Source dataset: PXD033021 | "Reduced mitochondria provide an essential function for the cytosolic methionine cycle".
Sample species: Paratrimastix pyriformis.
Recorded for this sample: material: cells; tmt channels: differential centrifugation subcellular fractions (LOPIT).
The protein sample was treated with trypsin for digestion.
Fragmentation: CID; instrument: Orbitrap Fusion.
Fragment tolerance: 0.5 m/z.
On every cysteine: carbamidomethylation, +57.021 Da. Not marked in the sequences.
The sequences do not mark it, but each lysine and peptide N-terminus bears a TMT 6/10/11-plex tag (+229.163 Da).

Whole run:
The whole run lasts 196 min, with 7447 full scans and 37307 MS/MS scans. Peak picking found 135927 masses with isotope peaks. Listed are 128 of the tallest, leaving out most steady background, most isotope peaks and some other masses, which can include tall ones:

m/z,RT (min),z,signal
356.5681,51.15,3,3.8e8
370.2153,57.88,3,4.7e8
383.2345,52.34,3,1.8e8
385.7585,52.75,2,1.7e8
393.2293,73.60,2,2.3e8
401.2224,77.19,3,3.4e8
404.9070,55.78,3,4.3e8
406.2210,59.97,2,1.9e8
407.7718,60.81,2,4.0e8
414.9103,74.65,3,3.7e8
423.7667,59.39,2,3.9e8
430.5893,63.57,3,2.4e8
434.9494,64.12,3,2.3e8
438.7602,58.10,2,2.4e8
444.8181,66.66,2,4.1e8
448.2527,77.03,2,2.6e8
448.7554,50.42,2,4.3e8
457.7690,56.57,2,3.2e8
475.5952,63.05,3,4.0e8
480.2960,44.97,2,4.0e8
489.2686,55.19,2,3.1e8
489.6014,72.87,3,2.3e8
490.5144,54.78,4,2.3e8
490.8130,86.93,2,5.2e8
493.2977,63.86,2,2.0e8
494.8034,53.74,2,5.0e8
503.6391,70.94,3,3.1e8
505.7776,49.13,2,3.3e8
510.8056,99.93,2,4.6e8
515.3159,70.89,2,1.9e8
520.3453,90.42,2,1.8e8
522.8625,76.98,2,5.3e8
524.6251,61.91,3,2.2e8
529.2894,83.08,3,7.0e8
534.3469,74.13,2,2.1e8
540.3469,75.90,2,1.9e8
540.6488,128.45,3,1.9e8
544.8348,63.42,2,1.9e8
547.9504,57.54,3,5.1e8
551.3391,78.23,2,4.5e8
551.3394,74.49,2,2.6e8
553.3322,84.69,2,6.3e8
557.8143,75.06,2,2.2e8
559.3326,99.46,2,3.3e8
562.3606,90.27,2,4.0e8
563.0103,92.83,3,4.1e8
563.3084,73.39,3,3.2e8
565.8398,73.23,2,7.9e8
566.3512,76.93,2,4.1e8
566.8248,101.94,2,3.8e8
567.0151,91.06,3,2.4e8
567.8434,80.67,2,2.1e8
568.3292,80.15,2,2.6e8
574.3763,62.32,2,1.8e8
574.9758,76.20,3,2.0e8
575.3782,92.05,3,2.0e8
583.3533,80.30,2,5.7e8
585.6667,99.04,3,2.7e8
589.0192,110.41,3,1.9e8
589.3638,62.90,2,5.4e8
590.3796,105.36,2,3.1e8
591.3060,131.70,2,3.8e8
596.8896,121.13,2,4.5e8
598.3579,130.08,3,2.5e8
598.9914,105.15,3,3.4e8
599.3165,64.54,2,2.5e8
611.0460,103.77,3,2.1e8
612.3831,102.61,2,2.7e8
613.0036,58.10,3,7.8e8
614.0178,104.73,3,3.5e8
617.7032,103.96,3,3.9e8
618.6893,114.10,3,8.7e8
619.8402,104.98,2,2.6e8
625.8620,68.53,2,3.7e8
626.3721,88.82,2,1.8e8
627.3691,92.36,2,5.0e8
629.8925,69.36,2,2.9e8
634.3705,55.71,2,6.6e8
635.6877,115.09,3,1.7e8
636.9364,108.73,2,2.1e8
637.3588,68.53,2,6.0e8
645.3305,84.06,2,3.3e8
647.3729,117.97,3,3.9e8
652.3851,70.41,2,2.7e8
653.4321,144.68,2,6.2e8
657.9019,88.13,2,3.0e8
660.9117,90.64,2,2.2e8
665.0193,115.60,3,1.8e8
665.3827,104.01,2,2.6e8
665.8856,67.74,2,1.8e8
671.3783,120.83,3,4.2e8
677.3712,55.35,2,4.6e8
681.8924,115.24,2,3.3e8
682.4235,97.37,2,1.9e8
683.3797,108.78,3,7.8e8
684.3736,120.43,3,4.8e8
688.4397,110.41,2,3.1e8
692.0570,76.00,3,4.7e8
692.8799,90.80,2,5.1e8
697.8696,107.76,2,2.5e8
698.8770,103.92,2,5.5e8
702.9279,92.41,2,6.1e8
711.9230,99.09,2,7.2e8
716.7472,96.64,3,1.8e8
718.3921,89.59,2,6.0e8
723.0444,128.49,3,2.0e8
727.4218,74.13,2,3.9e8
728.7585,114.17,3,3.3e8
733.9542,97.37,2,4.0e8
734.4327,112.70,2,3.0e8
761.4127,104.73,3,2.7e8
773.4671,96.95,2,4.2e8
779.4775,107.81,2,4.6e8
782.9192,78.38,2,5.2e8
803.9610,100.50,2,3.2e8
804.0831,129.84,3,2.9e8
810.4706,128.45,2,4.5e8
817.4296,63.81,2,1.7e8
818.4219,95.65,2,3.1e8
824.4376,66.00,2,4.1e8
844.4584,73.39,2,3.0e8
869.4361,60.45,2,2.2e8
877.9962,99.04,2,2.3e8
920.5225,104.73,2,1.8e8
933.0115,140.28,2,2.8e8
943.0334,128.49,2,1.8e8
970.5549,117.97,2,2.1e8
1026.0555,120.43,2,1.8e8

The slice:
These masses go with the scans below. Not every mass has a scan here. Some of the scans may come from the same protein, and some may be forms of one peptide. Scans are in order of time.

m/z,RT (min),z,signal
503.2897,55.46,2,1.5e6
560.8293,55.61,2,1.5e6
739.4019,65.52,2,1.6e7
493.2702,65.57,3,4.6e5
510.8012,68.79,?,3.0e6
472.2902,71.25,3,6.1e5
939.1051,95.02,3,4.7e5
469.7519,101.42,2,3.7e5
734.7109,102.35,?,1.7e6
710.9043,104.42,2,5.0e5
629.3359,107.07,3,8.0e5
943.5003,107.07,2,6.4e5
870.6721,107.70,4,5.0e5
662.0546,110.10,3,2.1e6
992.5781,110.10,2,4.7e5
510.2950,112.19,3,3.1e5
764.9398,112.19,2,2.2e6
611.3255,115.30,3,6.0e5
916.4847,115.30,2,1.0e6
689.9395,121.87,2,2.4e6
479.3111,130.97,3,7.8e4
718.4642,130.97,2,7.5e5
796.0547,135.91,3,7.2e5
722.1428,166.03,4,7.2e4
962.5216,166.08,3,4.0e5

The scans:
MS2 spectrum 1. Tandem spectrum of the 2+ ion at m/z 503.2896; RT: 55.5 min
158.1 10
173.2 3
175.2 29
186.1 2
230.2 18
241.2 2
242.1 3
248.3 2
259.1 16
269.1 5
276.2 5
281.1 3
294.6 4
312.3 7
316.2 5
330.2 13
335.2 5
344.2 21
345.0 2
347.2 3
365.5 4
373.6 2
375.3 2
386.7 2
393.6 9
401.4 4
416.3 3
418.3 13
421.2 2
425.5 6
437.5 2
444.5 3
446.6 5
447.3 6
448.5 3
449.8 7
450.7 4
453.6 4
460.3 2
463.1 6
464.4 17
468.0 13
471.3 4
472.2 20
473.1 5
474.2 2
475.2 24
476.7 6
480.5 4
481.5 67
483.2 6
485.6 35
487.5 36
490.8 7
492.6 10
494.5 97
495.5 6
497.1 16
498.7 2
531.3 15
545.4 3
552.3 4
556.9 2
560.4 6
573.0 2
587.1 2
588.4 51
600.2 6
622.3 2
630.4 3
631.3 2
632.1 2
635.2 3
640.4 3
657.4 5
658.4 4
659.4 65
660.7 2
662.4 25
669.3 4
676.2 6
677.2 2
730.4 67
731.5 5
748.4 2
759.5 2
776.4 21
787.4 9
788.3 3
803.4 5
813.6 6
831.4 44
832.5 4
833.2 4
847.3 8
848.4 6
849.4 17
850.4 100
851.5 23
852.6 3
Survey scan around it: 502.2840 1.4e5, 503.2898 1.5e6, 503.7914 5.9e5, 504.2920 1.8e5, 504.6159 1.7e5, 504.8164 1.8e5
Best hit: NMLAATR
Estimated confidence: high, 99%
Source protein: HECT E3 ubiquitin ligase (PAPYR_1323, A0ABQ8UTH5)
Fragment ions: {"y1-NH3": 158.1, "y1": 175.2, "y2-NH3": 259.1, "y2": 276.2, "a1": 316.2, "y3-NH3": 330.2, "b1": 344.2, "y3": 347.2, "y4": 418.3, "a2": 447.3, "b2": 475.2, "p-H2O²⁺": 494.5, "y5": 531.3, "a3": 560.4, "b3": 588.4, "b4": 659.4, "y6": 662.4, "b5": 730.4, "b5 M+1": 731.5, "b6": 831.4, "b6 M+1": 832.5}

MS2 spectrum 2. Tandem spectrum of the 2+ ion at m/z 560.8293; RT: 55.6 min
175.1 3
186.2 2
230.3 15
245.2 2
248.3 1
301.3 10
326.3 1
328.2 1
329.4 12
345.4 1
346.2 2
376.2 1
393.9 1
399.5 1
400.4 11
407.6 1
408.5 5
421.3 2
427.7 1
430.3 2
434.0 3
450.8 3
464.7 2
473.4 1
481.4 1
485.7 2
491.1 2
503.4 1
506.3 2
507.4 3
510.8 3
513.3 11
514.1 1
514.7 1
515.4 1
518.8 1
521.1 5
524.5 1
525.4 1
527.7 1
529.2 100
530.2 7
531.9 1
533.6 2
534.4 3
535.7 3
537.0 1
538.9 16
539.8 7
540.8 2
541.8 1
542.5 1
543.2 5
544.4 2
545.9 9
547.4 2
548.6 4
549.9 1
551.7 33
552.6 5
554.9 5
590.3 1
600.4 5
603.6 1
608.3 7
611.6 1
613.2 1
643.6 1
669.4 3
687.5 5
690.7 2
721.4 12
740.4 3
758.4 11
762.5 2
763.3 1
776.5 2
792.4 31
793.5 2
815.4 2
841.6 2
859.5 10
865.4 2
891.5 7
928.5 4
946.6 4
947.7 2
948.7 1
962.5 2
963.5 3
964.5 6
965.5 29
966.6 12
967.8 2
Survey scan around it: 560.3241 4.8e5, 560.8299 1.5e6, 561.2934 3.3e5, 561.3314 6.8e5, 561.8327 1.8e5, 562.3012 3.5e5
Best hit: VALSSATSR
Estimated confidence: high, 99%
Source protein: HECT E3 ubiquitin ligase (PAPYR_1323, A0ABQ8UTH5)
Fragment ions: {"y1": 175.1, "a1": 301.3, "b1": 329.4, "y3-NH3": 346.2, "b2": 400.4, "b3": 513.3, "b3 M+1": 514.1, "p-H2O²⁺": 551.7, "b4": 600.4, "y6": 608.3, "b5-H2O": 669.4, "b5": 687.5, "y7": 721.4, "b6-H2O": 740.4, "b6": 758.4, "y8": 792.4, "y8 M+1": 793.5, "b7": 859.5, "b8-H2O": 928.5, "b8": 946.6, "b8 M+1": 947.7}

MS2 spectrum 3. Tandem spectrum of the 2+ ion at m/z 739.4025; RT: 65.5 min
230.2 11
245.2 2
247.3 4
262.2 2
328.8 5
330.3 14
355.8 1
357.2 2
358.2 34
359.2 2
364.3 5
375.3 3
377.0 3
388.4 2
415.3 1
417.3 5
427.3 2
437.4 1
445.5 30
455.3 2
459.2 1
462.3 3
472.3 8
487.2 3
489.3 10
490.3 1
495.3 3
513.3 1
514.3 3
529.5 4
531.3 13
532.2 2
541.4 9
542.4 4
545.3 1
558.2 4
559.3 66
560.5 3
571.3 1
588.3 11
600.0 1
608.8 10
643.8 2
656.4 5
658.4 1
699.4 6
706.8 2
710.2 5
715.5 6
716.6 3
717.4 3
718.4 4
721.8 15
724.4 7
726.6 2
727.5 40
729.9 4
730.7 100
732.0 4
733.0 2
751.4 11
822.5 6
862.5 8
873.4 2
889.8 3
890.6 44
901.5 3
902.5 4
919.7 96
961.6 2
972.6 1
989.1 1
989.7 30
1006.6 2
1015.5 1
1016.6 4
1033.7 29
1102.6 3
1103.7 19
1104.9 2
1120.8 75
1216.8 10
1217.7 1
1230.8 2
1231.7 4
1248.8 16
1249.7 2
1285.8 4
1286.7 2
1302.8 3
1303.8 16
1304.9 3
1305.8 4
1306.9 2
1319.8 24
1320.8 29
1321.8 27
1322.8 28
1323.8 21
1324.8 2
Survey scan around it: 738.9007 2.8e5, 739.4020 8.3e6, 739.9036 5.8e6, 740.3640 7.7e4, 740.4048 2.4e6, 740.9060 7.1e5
Best hit: QSNPAYVNLSR
Estimated confidence: high, 99%
Source protein: HECT E3 ubiquitin ligase (PAPYR_1323, A0ABQ8UTH5)
Fragment ions: {"y2-NH3": 245.2, "a1": 330.3, "b1": 358.2, "b1 M+1": 359.2, "y3": 375.3, "a2": 417.3, "b2-H2O": 427.3, "b2": 445.5, "y4-NH3": 472.3, "y4": 489.3, "y4 M+1": 490.3, "a3": 531.3, "b3-H2O": 541.4, "b3": 559.3, "b3 M+1": 560.5, "y5": 588.3, "b4": 656.4, "b5": 727.5, "p-H2O²⁺": 730.7, "y6": 751.4, "y7": 822.5, "b6": 890.6, "y8": 919.7, "b7": 989.7, "y9-NH3": 1016.6, "y9": 1033.7, "y10-H2O": 1102.6, "b8": 1103.7, "y10": 1120.8, "b9": 1216.8, "b9 M+1": 1217.7, "b10-H2O": 1285.8, "b10": 1303.8, "b10 M+1": 1304.9}

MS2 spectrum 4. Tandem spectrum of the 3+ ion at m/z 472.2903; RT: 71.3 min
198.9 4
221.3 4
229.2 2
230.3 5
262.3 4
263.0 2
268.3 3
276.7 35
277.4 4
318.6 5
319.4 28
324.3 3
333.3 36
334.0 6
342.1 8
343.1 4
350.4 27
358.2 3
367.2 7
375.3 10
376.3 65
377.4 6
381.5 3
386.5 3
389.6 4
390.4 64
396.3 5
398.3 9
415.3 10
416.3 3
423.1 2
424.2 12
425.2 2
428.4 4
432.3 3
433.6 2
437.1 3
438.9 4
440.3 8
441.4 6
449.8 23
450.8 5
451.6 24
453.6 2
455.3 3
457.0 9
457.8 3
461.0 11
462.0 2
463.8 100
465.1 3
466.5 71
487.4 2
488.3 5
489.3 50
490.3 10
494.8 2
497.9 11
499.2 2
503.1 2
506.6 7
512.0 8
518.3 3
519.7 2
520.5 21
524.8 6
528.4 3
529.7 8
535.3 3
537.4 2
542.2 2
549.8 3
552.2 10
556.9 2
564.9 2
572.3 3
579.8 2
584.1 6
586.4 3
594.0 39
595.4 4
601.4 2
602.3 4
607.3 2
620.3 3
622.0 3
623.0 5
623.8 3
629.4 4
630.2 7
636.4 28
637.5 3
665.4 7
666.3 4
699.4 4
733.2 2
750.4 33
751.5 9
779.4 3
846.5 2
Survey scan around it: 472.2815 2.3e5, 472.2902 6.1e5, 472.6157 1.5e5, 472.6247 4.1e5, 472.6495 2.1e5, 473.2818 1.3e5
Best hit: GHQINFLK
Estimated confidence: high, 99%
Source protein: HECT E3 ubiquitin ligase (PAPYR_1323, A0ABQ8UTH5)
Fragment ions: {"b3²⁺": 276.7, "b4²⁺": 333.3, "y1": 376.3, "y1 M+1": 377.4, "b5²⁺": 390.4, "a2": 396.3, "b2": 424.2, "b2 M+1": 425.2, "b6²⁺": 463.8, "p-H2O³⁺": 466.5, "y2": 489.3, "y2 M+1": 490.3, "b7²⁺": 520.5, "b3": 552.2, "y3": 636.4, "y3 M+1": 637.5, "b4": 665.4, "b4 M+1": 666.3, "y4": 750.4, "y4 M+1": 751.5, "b5": 779.4}

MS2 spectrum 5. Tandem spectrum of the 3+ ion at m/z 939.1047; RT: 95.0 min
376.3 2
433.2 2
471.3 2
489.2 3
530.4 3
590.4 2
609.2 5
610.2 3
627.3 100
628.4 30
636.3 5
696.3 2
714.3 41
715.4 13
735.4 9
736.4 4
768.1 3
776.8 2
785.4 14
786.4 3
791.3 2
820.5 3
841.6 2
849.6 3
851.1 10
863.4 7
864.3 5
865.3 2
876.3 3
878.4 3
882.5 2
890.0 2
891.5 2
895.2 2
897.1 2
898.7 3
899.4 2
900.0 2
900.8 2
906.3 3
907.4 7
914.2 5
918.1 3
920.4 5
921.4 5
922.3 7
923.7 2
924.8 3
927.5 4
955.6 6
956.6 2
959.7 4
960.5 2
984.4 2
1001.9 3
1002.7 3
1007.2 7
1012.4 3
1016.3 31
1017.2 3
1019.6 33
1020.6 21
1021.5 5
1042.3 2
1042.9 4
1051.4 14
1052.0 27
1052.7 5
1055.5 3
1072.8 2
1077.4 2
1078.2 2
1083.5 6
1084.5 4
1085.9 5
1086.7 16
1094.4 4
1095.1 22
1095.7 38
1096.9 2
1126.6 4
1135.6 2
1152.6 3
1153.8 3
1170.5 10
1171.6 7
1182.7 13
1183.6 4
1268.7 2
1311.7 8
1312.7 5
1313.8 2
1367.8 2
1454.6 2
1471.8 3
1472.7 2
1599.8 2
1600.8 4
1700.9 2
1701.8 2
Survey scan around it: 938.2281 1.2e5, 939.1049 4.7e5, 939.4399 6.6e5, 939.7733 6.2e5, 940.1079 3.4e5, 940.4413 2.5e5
Best hit: NYEVQGVYECQTCGLASPPGSNR
Estimated confidence: high, 99%
Source protein: HECT E3 ubiquitin ligase (PAPYR_1323, A0ABQ8UTH5)
Fragment ions: {"y3": 376.3, "y4": 433.2, "y5": 530.4, "y6": 627.3, "y6 M+1": 628.4, "b3": 636.3, "y7-H2O": 696.3, "y7": 714.3, "y7 M+1": 715.4, "b4": 735.4, "b4 M+1": 736.4, "y8": 785.4, "y8 M+1": 786.4, "b12²⁺": 851.1, "b5": 863.4, "b5 M+1": 864.3, "b6": 920.4, "y10": 955.6, "y10 M+1": 956.6, "b15²⁺": 1016.3, "b7": 1019.6, "b7 M+1": 1020.6, "b16²⁺": 1051.4, "b17²⁺": 1095.1, "b8": 1182.7, "b8 M+1": 1183.6, "b9": 1311.7, "b9 M+1": 1312.7, "b10-NH3": 1454.6, "b10": 1471.8, "b10 M+1": 1472.7, "b11": 1599.8, "b12": 1700.9, "b12 M+1": 1701.8}

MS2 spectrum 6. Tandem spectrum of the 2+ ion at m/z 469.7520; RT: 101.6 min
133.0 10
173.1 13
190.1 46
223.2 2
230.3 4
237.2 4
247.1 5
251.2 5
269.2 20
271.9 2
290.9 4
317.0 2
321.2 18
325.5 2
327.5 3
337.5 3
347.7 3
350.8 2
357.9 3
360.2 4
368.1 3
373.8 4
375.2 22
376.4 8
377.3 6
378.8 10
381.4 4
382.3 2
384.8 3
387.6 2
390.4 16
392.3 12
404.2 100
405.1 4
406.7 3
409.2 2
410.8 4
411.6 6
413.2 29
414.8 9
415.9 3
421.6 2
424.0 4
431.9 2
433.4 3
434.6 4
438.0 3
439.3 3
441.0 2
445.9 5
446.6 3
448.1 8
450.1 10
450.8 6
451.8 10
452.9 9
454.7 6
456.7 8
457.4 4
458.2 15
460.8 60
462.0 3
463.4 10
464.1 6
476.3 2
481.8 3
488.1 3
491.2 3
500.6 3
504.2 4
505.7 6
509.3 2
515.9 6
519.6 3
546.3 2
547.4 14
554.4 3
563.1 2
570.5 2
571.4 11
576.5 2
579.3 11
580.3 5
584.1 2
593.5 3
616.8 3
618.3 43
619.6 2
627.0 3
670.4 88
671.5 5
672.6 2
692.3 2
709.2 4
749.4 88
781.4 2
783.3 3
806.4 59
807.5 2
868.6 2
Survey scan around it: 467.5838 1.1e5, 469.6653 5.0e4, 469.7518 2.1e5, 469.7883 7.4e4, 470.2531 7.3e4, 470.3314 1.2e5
Best hit: FVAAMGN
Estimated confidence: high, 99%
Source protein: HECT E3 ubiquitin ligase (PAPYR_1323, A0ABQ8UTH5)
Fragment ions: {"y1": 133.0, "y2-NH3": 173.1, "y2": 190.1, "y3": 321.2, "y4-NH3": 375.2, "y4": 392.3, "a2": 448.1, "b2-H2O": 458.2, "p-H2O²⁺": 460.8, "y5": 463.4, "b2": 476.3, "b3": 547.4, "b4": 618.3, "b5": 749.4, "b6": 806.4, "b6 M+1": 807.5}

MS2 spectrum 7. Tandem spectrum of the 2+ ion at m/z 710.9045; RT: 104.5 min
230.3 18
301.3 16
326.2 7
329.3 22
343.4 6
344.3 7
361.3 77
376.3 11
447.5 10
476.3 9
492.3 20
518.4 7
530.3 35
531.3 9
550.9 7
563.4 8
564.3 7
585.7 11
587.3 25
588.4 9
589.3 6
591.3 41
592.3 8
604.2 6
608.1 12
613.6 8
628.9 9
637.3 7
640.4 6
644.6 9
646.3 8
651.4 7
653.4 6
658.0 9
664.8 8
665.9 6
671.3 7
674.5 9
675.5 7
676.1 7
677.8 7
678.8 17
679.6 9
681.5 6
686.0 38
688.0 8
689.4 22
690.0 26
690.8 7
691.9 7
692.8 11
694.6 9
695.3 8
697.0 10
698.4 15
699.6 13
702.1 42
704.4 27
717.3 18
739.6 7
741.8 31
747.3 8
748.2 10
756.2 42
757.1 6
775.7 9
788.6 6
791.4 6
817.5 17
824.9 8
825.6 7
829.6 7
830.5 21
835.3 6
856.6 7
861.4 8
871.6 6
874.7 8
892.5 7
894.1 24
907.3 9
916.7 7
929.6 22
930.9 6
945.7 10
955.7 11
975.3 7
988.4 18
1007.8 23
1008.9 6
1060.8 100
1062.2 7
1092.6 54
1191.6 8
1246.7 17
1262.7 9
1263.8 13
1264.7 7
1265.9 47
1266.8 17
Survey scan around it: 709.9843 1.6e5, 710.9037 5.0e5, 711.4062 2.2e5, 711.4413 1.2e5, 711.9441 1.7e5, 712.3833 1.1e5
Best hit: VYVLLQDGER
Estimated confidence: high, 99%
Source protein: HECT E3 ubiquitin ligase (PAPYR_1323, A0ABQ8UTH5)
Fragment ions: {"a1": 301.3, "b1": 329.3, "y3-NH3": 344.3, "y3": 361.3, "y4": 476.3, "b2": 492.3, "a3": 563.4, "y5-NH3": 587.3, "y5-NH3 M+1": 588.4, "b3": 591.3, "b3 M+1": 592.3, "y5": 604.2, "p-H2O²⁺": 702.1, "b4": 704.4, "y6": 717.3, "b5": 817.5, "y7": 830.5, "y8": 929.6, "b6": 945.7, "b7": 1060.8, "y9": 1092.6, "b9": 1246.7}

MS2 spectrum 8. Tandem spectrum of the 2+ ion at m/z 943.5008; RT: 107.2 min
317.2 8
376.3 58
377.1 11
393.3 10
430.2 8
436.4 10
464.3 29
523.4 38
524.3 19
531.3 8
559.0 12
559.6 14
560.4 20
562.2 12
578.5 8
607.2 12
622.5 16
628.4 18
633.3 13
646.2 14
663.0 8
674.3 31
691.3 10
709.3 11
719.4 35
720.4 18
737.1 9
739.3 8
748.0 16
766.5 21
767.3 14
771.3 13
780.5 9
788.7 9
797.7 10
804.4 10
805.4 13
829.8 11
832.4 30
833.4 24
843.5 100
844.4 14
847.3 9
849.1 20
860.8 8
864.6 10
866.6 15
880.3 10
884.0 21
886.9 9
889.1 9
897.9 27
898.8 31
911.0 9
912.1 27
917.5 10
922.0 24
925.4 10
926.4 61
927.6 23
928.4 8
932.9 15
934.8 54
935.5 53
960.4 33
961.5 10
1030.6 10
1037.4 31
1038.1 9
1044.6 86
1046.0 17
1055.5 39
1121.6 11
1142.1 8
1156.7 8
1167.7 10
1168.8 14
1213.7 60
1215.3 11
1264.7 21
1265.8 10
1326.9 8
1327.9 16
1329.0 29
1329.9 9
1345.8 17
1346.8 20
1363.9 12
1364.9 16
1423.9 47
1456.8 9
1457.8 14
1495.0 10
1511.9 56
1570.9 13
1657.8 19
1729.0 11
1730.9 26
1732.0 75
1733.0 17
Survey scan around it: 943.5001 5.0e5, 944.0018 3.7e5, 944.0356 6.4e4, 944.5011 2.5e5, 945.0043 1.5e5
Best hit: SLECLQCGSVFK
Estimated confidence: high, 99%
Source protein: HECT E3 ubiquitin ligase (PAPYR_1323, A0ABQ8UTH5)
Fragment ions: {"b1": 317.2, "y1": 376.3, "b2": 430.2, "y2": 523.4, "a3": 531.3, "y3": 622.5, "a4": 691.3, "y4": 709.3, "b4": 719.4, "b4 M+1": 720.4, "y5": 766.5, "a5": 804.4, "b5": 832.4, "y6": 926.4, "p-H2O²⁺": 934.8, "b6": 960.4, "b6 M+1": 961.5, "y8": 1167.7, "b9": 1264.7, "b9 M+1": 1265.8}

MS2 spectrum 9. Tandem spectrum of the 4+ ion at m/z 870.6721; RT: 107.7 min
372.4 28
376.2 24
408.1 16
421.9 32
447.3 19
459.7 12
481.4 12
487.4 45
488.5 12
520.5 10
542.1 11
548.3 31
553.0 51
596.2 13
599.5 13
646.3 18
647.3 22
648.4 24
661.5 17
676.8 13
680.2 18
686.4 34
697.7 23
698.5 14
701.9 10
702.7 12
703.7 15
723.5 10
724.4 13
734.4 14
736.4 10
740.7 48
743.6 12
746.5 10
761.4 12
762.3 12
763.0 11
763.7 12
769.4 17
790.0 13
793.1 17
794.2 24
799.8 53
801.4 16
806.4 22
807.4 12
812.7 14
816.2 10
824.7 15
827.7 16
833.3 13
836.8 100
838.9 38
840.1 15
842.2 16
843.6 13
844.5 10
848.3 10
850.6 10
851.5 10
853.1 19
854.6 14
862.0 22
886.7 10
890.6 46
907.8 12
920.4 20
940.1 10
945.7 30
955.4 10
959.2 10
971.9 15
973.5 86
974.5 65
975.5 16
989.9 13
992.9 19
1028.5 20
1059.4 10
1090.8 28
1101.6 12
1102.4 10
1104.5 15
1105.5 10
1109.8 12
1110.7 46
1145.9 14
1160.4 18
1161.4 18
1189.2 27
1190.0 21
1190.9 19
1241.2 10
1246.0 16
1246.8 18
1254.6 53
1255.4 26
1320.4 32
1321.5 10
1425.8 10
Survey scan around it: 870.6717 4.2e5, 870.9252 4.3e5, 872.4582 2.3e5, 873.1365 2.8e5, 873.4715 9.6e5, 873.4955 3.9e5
Best hit: QTHFVFDGPQNTGHFIYCQPDDGSLTIR
Estimated confidence: high, 99%
Source protein: HECT E3 ubiquitin ligase (PAPYR_1323, A0ABQ8UTH5)
Fragment ions: {"b5²⁺": 421.9, "y9²⁺": 487.4, "b7²⁺": 553.0, "y6": 646.3, "b16³⁺": 686.4, "b17³⁺": 740.7, "y7": 761.4, "b12²⁺": 801.4, "b19³⁺": 836.8, "y16²⁺": 940.1, "b15²⁺": 971.9, "y9": 973.5, "y9 M+1": 974.5, "b16²⁺": 1028.5, "y10": 1101.6, "y10 M+1": 1102.4, "b7": 1104.5, "b7 M+1": 1105.5, "y22²⁺": 1246.0}

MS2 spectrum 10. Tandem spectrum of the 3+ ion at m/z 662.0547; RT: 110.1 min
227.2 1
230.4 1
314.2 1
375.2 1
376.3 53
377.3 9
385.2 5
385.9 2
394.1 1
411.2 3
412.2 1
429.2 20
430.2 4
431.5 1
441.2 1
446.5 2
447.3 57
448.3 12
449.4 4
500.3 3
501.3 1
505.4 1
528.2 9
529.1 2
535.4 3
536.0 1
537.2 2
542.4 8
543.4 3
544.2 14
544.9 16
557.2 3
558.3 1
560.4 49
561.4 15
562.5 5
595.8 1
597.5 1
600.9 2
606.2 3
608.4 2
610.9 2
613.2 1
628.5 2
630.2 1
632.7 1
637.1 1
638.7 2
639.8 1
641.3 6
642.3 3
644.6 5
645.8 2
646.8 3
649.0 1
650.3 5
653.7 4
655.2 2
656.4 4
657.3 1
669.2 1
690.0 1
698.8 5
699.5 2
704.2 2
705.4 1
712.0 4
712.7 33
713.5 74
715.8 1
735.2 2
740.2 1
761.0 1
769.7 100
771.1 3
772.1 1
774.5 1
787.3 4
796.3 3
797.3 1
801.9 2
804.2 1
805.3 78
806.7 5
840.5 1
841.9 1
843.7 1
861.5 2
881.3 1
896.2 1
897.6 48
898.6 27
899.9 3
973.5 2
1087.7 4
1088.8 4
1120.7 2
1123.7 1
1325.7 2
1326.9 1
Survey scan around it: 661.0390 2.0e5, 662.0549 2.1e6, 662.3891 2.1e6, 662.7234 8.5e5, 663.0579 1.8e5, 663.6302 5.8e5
Best hit: AQLNLQPESDVLAK
Estimated confidence: high, 99%
Source protein: HECT E3 ubiquitin ligase (PAPYR_1323, A0ABQ8UTH5)
Fragment ions: {"y1": 376.3, "y1 M+1": 377.3, "b2-H2O": 411.2, "b2-H2O M+1": 412.2, "b2": 429.2, "b2 M+1": 430.2, "y2": 447.3, "y2 M+1": 448.3, "y8-H2O²⁺": 535.4, "y8²⁺": 544.2, "y3": 560.4, "y3 M+1": 561.4, "b4": 656.4, "b4 M+1": 657.3, "b11²⁺": 712.7, "b12²⁺": 769.7, "b13²⁺": 805.3, "b6": 897.6, "b6 M+1": 898.6, "y8": 1087.7}

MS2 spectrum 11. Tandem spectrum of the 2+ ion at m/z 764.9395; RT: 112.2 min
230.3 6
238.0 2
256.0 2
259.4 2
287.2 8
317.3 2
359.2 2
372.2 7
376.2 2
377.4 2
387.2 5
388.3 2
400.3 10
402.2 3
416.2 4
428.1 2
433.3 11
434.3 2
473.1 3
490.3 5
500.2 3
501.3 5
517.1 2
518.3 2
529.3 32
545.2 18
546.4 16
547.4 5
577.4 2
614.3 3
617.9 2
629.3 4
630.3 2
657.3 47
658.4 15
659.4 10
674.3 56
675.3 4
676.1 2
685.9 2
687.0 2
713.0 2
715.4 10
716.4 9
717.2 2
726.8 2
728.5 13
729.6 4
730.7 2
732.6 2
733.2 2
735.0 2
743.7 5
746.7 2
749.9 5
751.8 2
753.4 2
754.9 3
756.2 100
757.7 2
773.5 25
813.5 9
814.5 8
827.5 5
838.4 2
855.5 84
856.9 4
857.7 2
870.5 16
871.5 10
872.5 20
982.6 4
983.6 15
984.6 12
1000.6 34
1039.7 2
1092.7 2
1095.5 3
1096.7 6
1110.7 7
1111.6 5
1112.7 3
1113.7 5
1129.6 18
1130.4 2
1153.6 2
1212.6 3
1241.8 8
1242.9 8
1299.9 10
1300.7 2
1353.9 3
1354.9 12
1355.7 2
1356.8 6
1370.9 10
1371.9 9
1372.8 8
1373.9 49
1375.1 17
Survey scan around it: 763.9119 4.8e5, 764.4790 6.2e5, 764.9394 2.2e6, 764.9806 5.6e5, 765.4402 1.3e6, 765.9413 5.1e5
Best hit: GLEQVVPSAMLR
Estimated confidence: high, 99%
Source protein: HECT E3 ubiquitin ligase (PAPYR_1323, A0ABQ8UTH5)
Fragment ions: {"b1": 287.2, "b2": 400.3, "y3-NH3": 402.2, "y4": 490.3, "b3": 529.3, "y5": 577.4, "a4": 629.3, "b4": 657.3, "b4 M+1": 658.4, "y6": 674.3, "y6 M+1": 675.3, "a5": 728.5, "p-H2O²⁺": 756.2, "y7": 773.5, "a6": 827.5, "b6": 855.5, "y8": 872.5, "y9-H2O": 982.6, "y9-NH3": 983.6, "y9": 1000.6, "b8": 1039.7, "b9-H2O": 1092.7, "b9": 1110.7, "y10": 1129.6, "b10": 1241.8, "b11": 1354.9, "b11 M+1": 1355.7}

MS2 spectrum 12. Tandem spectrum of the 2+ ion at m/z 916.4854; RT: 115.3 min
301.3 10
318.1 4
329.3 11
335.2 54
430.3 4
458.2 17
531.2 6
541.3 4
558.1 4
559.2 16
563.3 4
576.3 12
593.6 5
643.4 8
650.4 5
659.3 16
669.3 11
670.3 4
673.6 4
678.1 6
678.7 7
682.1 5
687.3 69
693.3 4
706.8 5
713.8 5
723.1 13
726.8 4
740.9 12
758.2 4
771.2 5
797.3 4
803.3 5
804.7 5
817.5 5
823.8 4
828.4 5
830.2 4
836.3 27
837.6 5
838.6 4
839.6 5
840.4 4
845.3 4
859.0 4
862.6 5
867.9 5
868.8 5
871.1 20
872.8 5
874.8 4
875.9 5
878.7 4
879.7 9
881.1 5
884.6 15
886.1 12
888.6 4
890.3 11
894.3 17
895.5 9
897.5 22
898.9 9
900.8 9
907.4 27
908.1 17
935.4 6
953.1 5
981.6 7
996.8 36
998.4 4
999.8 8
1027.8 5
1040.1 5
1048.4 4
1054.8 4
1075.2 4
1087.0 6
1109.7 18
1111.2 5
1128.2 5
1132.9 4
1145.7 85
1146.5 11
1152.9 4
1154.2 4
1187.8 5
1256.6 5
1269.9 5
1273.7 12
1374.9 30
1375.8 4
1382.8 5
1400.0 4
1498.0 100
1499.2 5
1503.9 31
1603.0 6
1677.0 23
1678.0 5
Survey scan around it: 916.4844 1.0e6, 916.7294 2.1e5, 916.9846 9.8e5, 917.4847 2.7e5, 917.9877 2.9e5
Best hit: VETQPLVLCLDCR
Estimated confidence: high, 99%
Source protein: HECT E3 ubiquitin ligase (PAPYR_1323, A0ABQ8UTH5)
Fragment ions: {"a1": 301.3, "y2-NH3": 318.1, "b1": 329.3, "y2": 335.2, "a2": 430.3, "b2": 458.2, "b3-H2O": 541.3, "b3": 559.2, "y4": 563.3, "a4": 659.3, "b4-H2O": 669.3, "b4": 687.3, "y5": 723.1, "y6": 836.3, "b6": 897.5, "p-H2O²⁺": 907.4, "y7": 935.4, "b7": 996.8, "y8": 1048.4, "b8": 1109.7, "y9": 1145.7, "y9 M+1": 1146.5, "y10-NH3": 1256.6, "b9": 1269.9, "y10": 1273.7, "y11": 1374.9, "y11 M+1": 1375.8, "b10": 1382.8, "b11": 1498.0, "y12": 1503.9}

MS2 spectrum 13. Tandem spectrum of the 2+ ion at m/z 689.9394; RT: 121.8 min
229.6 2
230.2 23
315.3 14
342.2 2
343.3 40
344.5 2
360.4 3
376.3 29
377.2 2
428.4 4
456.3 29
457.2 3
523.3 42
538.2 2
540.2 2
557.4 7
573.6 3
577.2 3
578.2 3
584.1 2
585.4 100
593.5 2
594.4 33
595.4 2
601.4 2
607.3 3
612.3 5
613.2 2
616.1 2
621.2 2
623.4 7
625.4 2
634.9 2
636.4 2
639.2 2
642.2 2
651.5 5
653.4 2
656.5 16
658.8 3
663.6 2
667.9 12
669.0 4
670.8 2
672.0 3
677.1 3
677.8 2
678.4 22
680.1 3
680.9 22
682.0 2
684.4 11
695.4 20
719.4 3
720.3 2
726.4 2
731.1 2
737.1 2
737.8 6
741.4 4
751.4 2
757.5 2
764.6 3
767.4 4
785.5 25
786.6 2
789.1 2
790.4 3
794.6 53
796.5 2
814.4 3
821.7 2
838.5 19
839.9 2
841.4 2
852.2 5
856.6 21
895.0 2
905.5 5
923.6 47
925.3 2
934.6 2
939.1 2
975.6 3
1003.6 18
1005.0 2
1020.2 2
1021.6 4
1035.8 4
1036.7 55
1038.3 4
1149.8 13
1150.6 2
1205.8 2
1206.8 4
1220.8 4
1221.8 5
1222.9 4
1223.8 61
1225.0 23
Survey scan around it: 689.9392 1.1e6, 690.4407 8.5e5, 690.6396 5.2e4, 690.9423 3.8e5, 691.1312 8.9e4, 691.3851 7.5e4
Best hit: LLEVTAFK
Estimated confidence: high, 99%
Source protein: HECT E3 ubiquitin ligase (PAPYR_1323, A0ABQ8UTH5)
Fragment ions: {"a1": 315.3, "b1": 343.3, "y1": 376.3, "y1 M+1": 377.2, "a2": 428.4, "b2": 456.3, "b2 M+1": 457.2, "y2": 523.3, "a3": 557.4, "b3": 585.4, "y3": 594.4, "y3 M+1": 595.4, "a4": 656.5, "y4-NH3": 678.4, "p-H2O²⁺": 680.9, "b4": 684.4, "y4": 695.4, "b5": 785.5, "b5 M+1": 786.6, "y5": 794.6, "b6-H2O": 838.5, "b6": 856.6, "y6-H2O": 905.5, "y6": 923.6, "a7": 975.6, "b7": 1003.6, "y7": 1036.7}

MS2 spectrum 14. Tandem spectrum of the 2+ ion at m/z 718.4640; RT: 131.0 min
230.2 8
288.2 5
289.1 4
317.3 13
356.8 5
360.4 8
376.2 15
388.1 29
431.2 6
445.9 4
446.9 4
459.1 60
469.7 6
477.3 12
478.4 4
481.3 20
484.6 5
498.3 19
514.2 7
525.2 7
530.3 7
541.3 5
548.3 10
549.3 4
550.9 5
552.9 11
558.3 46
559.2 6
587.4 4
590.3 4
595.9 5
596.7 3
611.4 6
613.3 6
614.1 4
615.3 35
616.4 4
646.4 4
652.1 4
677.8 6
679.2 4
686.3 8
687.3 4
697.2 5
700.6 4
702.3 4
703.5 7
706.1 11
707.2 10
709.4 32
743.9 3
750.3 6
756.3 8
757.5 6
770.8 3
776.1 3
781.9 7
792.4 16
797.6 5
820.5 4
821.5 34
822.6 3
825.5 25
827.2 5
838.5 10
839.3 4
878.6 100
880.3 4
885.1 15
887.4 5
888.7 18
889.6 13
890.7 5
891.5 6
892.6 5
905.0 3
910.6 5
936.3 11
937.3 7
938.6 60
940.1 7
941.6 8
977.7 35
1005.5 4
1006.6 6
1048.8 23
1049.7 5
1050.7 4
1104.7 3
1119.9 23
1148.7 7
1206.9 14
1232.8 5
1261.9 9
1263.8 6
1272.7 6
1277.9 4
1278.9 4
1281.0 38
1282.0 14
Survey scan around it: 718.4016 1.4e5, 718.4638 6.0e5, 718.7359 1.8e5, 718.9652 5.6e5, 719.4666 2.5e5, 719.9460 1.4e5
Best hit: SAAVGPLLPLLR
Estimated confidence: high, 99%
Source protein: HECT E3 ubiquitin ligase (PAPYR_1323, A0ABQ8UTH5)
Fragment ions: {"y2": 288.2, "b1": 317.3, "a2": 360.4, "b2": 388.1, "a3": 431.2, "b3": 459.1, "y4-NH3": 481.3, "y4": 498.3, "a4": 530.3, "b4": 558.3, "b4 M+1": 559.2, "a5": 587.4, "y5": 611.4, "b5": 615.3, "b5 M+1": 616.4, "p-H2O²⁺": 709.4, "y7": 821.5, "y7 M+1": 822.6, "b7": 825.5, "y8": 878.6, "b8": 938.6, "y9": 977.7, "y10": 1048.8, "y10 M+1": 1049.7, "y11": 1119.9, "b10": 1148.7, "b11": 1261.9}

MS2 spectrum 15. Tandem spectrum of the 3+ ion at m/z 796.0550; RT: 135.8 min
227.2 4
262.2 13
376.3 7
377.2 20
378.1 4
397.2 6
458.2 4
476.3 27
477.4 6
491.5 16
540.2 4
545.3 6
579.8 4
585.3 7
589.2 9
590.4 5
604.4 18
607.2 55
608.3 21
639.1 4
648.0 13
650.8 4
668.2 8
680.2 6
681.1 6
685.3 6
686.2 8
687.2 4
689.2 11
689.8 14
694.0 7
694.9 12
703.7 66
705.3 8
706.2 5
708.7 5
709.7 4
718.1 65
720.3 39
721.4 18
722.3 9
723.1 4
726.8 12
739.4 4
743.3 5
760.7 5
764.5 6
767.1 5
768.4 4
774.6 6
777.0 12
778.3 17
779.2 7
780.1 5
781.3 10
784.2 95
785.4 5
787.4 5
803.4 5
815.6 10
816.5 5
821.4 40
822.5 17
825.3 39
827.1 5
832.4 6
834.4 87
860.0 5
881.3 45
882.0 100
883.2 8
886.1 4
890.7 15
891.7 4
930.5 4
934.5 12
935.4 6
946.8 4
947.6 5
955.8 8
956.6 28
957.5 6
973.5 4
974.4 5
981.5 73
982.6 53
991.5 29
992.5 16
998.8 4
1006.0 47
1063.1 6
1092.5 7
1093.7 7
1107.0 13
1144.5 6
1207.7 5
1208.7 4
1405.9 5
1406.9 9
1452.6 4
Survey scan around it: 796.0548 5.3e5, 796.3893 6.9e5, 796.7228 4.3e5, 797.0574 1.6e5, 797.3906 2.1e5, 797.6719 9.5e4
Best hit: SDLCEFPESTGLTIMVDSR
Estimated confidence: high, 99%
Source protein: HECT E3 ubiquitin ligase (PAPYR_1323, A0ABQ8UTH5)
Fragment ions: {"y2": 262.2, "y3": 377.2, "y3 M+1": 378.1, "y4-H2O": 458.2, "y4": 476.3, "y4 M+1": 477.4, "b6²⁺": 491.5, "b3": 545.3, "b8²⁺": 604.4, "y5": 607.2, "y5 M+1": 608.3, "b9²⁺": 648.0, "y13²⁺": 703.7, "b4": 705.3, "b11-H2O²⁺": 718.1, "y6": 720.3, "y6 M+1": 721.4, "b11²⁺": 726.8, "y14²⁺": 777.0, "y7-H2O": 803.4, "y7": 821.4, "y7 M+1": 822.5, "b5": 834.4, "b14²⁺": 890.7, "y8": 934.5, "y8 M+1": 935.4, "y9-NH3": 974.4, "b6": 981.5, "b6 M+1": 982.6, "y9": 991.5, "y9 M+1": 992.5, "b17²⁺": 1063.1, "y10": 1092.5, "b18²⁺": 1107.0, "b11": 1452.6}

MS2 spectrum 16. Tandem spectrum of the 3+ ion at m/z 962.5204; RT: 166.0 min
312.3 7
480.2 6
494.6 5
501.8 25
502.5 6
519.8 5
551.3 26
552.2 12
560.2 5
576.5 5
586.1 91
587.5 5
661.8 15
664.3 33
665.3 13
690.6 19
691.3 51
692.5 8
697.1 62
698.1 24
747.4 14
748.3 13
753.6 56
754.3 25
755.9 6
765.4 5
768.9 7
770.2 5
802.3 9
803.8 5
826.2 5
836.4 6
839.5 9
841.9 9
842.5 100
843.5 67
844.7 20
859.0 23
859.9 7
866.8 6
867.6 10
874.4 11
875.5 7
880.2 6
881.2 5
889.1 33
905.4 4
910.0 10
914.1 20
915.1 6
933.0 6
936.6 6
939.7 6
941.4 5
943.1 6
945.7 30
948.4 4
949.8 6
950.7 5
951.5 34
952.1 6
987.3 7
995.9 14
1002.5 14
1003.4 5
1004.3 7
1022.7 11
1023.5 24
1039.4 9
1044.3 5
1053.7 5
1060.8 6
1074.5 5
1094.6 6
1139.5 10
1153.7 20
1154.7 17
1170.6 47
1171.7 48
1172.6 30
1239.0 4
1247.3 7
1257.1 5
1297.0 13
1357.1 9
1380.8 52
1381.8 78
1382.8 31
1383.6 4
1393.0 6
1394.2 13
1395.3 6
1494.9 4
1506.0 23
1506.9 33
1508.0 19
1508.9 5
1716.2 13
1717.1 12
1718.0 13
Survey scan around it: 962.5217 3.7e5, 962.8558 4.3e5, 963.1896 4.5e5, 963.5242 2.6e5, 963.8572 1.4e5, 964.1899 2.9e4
Best hit: DLTLGIPVDPAALPIPAPTEDDAAGAR
Estimated confidence: fairly high, 90%
Source protein: HECT E3 ubiquitin ligase (PAPYR_1323, A0ABQ8UTH5)
Fragment ions: {"y10²⁺": 501.8, "y6": 560.2, "y12²⁺": 586.1, "y14²⁺": 691.3, "b12²⁺": 697.1, "y15²⁺": 747.4, "b13²⁺": 753.6, "b14²⁺": 802.3, "b6": 842.5, "b6 M+1": 843.5, "y9": 905.4, "b7": 939.7, "y10": 1002.5, "y10 M+1": 1003.4, "y21²⁺": 1022.7, "b9": 1153.7, "b9 M+1": 1154.7, "y12": 1170.6, "y14": 1380.8, "b12": 1393.0, "b13": 1506.0, "b15": 1716.2, "b15 M+1": 1717.1}

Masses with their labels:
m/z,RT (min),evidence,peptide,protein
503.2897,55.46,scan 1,NMLAATR,HECT E3 ubiquitin ligase (A0ABQ8UTH5)
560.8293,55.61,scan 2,VALSSATSR,HECT E3 ubiquitin ligase (A0ABQ8UTH5)
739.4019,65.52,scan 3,QSNPAYVNLSR,HECT E3 ubiquitin ligase (A0ABQ8UTH5)
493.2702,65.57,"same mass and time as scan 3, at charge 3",QSNPAYVNLSR,HECT E3 ubiquitin ligase (A0ABQ8UTH5)
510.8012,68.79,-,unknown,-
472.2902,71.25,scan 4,GHQINFLK,HECT E3 ubiquitin ligase (A0ABQ8UTH5)
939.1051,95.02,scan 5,NYEVQGVYECQTCGLASPPGSNR,HECT E3 ubiquitin ligase (A0ABQ8UTH5)
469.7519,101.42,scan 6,FVAAMGN,HECT E3 ubiquitin ligase (A0ABQ8UTH5)
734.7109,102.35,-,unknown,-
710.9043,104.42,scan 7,VYVLLQDGER,HECT E3 ubiquitin ligase (A0ABQ8UTH5)
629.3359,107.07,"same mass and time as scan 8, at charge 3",SLECLQCGSVFK,HECT E3 ubiquitin ligase (A0ABQ8UTH5)
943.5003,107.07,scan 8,SLECLQCGSVFK,HECT E3 ubiquitin ligase (A0ABQ8UTH5)
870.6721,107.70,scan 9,QTHFVFDGPQNTGHFIYCQPDDGSLTIR,HECT E3 ubiquitin ligase (A0ABQ8UTH5)
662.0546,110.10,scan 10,AQLNLQPESDVLAK,HECT E3 ubiquitin ligase (A0ABQ8UTH5)
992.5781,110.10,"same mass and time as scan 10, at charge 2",AQLNLQPESDVLAK,HECT E3 ubiquitin ligase (A0ABQ8UTH5)
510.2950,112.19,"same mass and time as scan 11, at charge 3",GLEQVVPSAMLR,HECT E3 ubiquitin ligase (A0ABQ8UTH5)
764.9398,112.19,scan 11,GLEQVVPSAMLR,HECT E3 ubiquitin ligase (A0ABQ8UTH5)
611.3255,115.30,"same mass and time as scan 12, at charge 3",VETQPLVLCLDCR,HECT E3 ubiquitin ligase (A0ABQ8UTH5)
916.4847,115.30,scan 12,VETQPLVLCLDCR,HECT E3 ubiquitin ligase (A0ABQ8UTH5)
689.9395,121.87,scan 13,LLEVTAFK,HECT E3 ubiquitin ligase (A0ABQ8UTH5)
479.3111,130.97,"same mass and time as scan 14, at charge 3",SAAVGPLLPLLR,HECT E3 ubiquitin ligase (A0ABQ8UTH5)
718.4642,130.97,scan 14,SAAVGPLLPLLR,HECT E3 ubiquitin ligase (A0ABQ8UTH5)
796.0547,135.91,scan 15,SDLCEFPESTGLTIMVDSR,HECT E3 ubiquitin ligase (A0ABQ8UTH5)
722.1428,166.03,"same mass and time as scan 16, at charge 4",DLTLGIPVDPAALPIPAPTEDDAAGAR,HECT E3 ubiquitin ligase (A0ABQ8UTH5)
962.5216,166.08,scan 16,DLTLGIPVDPAALPIPAPTEDDAAGAR,HECT E3 ubiquitin ligase (A0ABQ8UTH5)

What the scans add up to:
- Scans 1, 2, 3, 4, 5, 6, 7, 8, 9, 10, 11, 12, 13, 14, 15 and 16: 16 peptides of HECT E3 ubiquitin ligase (PAPYR_1323, A0ABQ8UTH5). These scans cover residues 539-546, 557-584, 719-732, 1447-1453, 2072-2098, 2208-2216, 2434-2445, 2598-2609, 3075-3097, 3113-3120, 3152-3164, 3576-3585, 4112-4130, 4655-4666, 4916-4922 and 4928-4938 of its 5162 residues.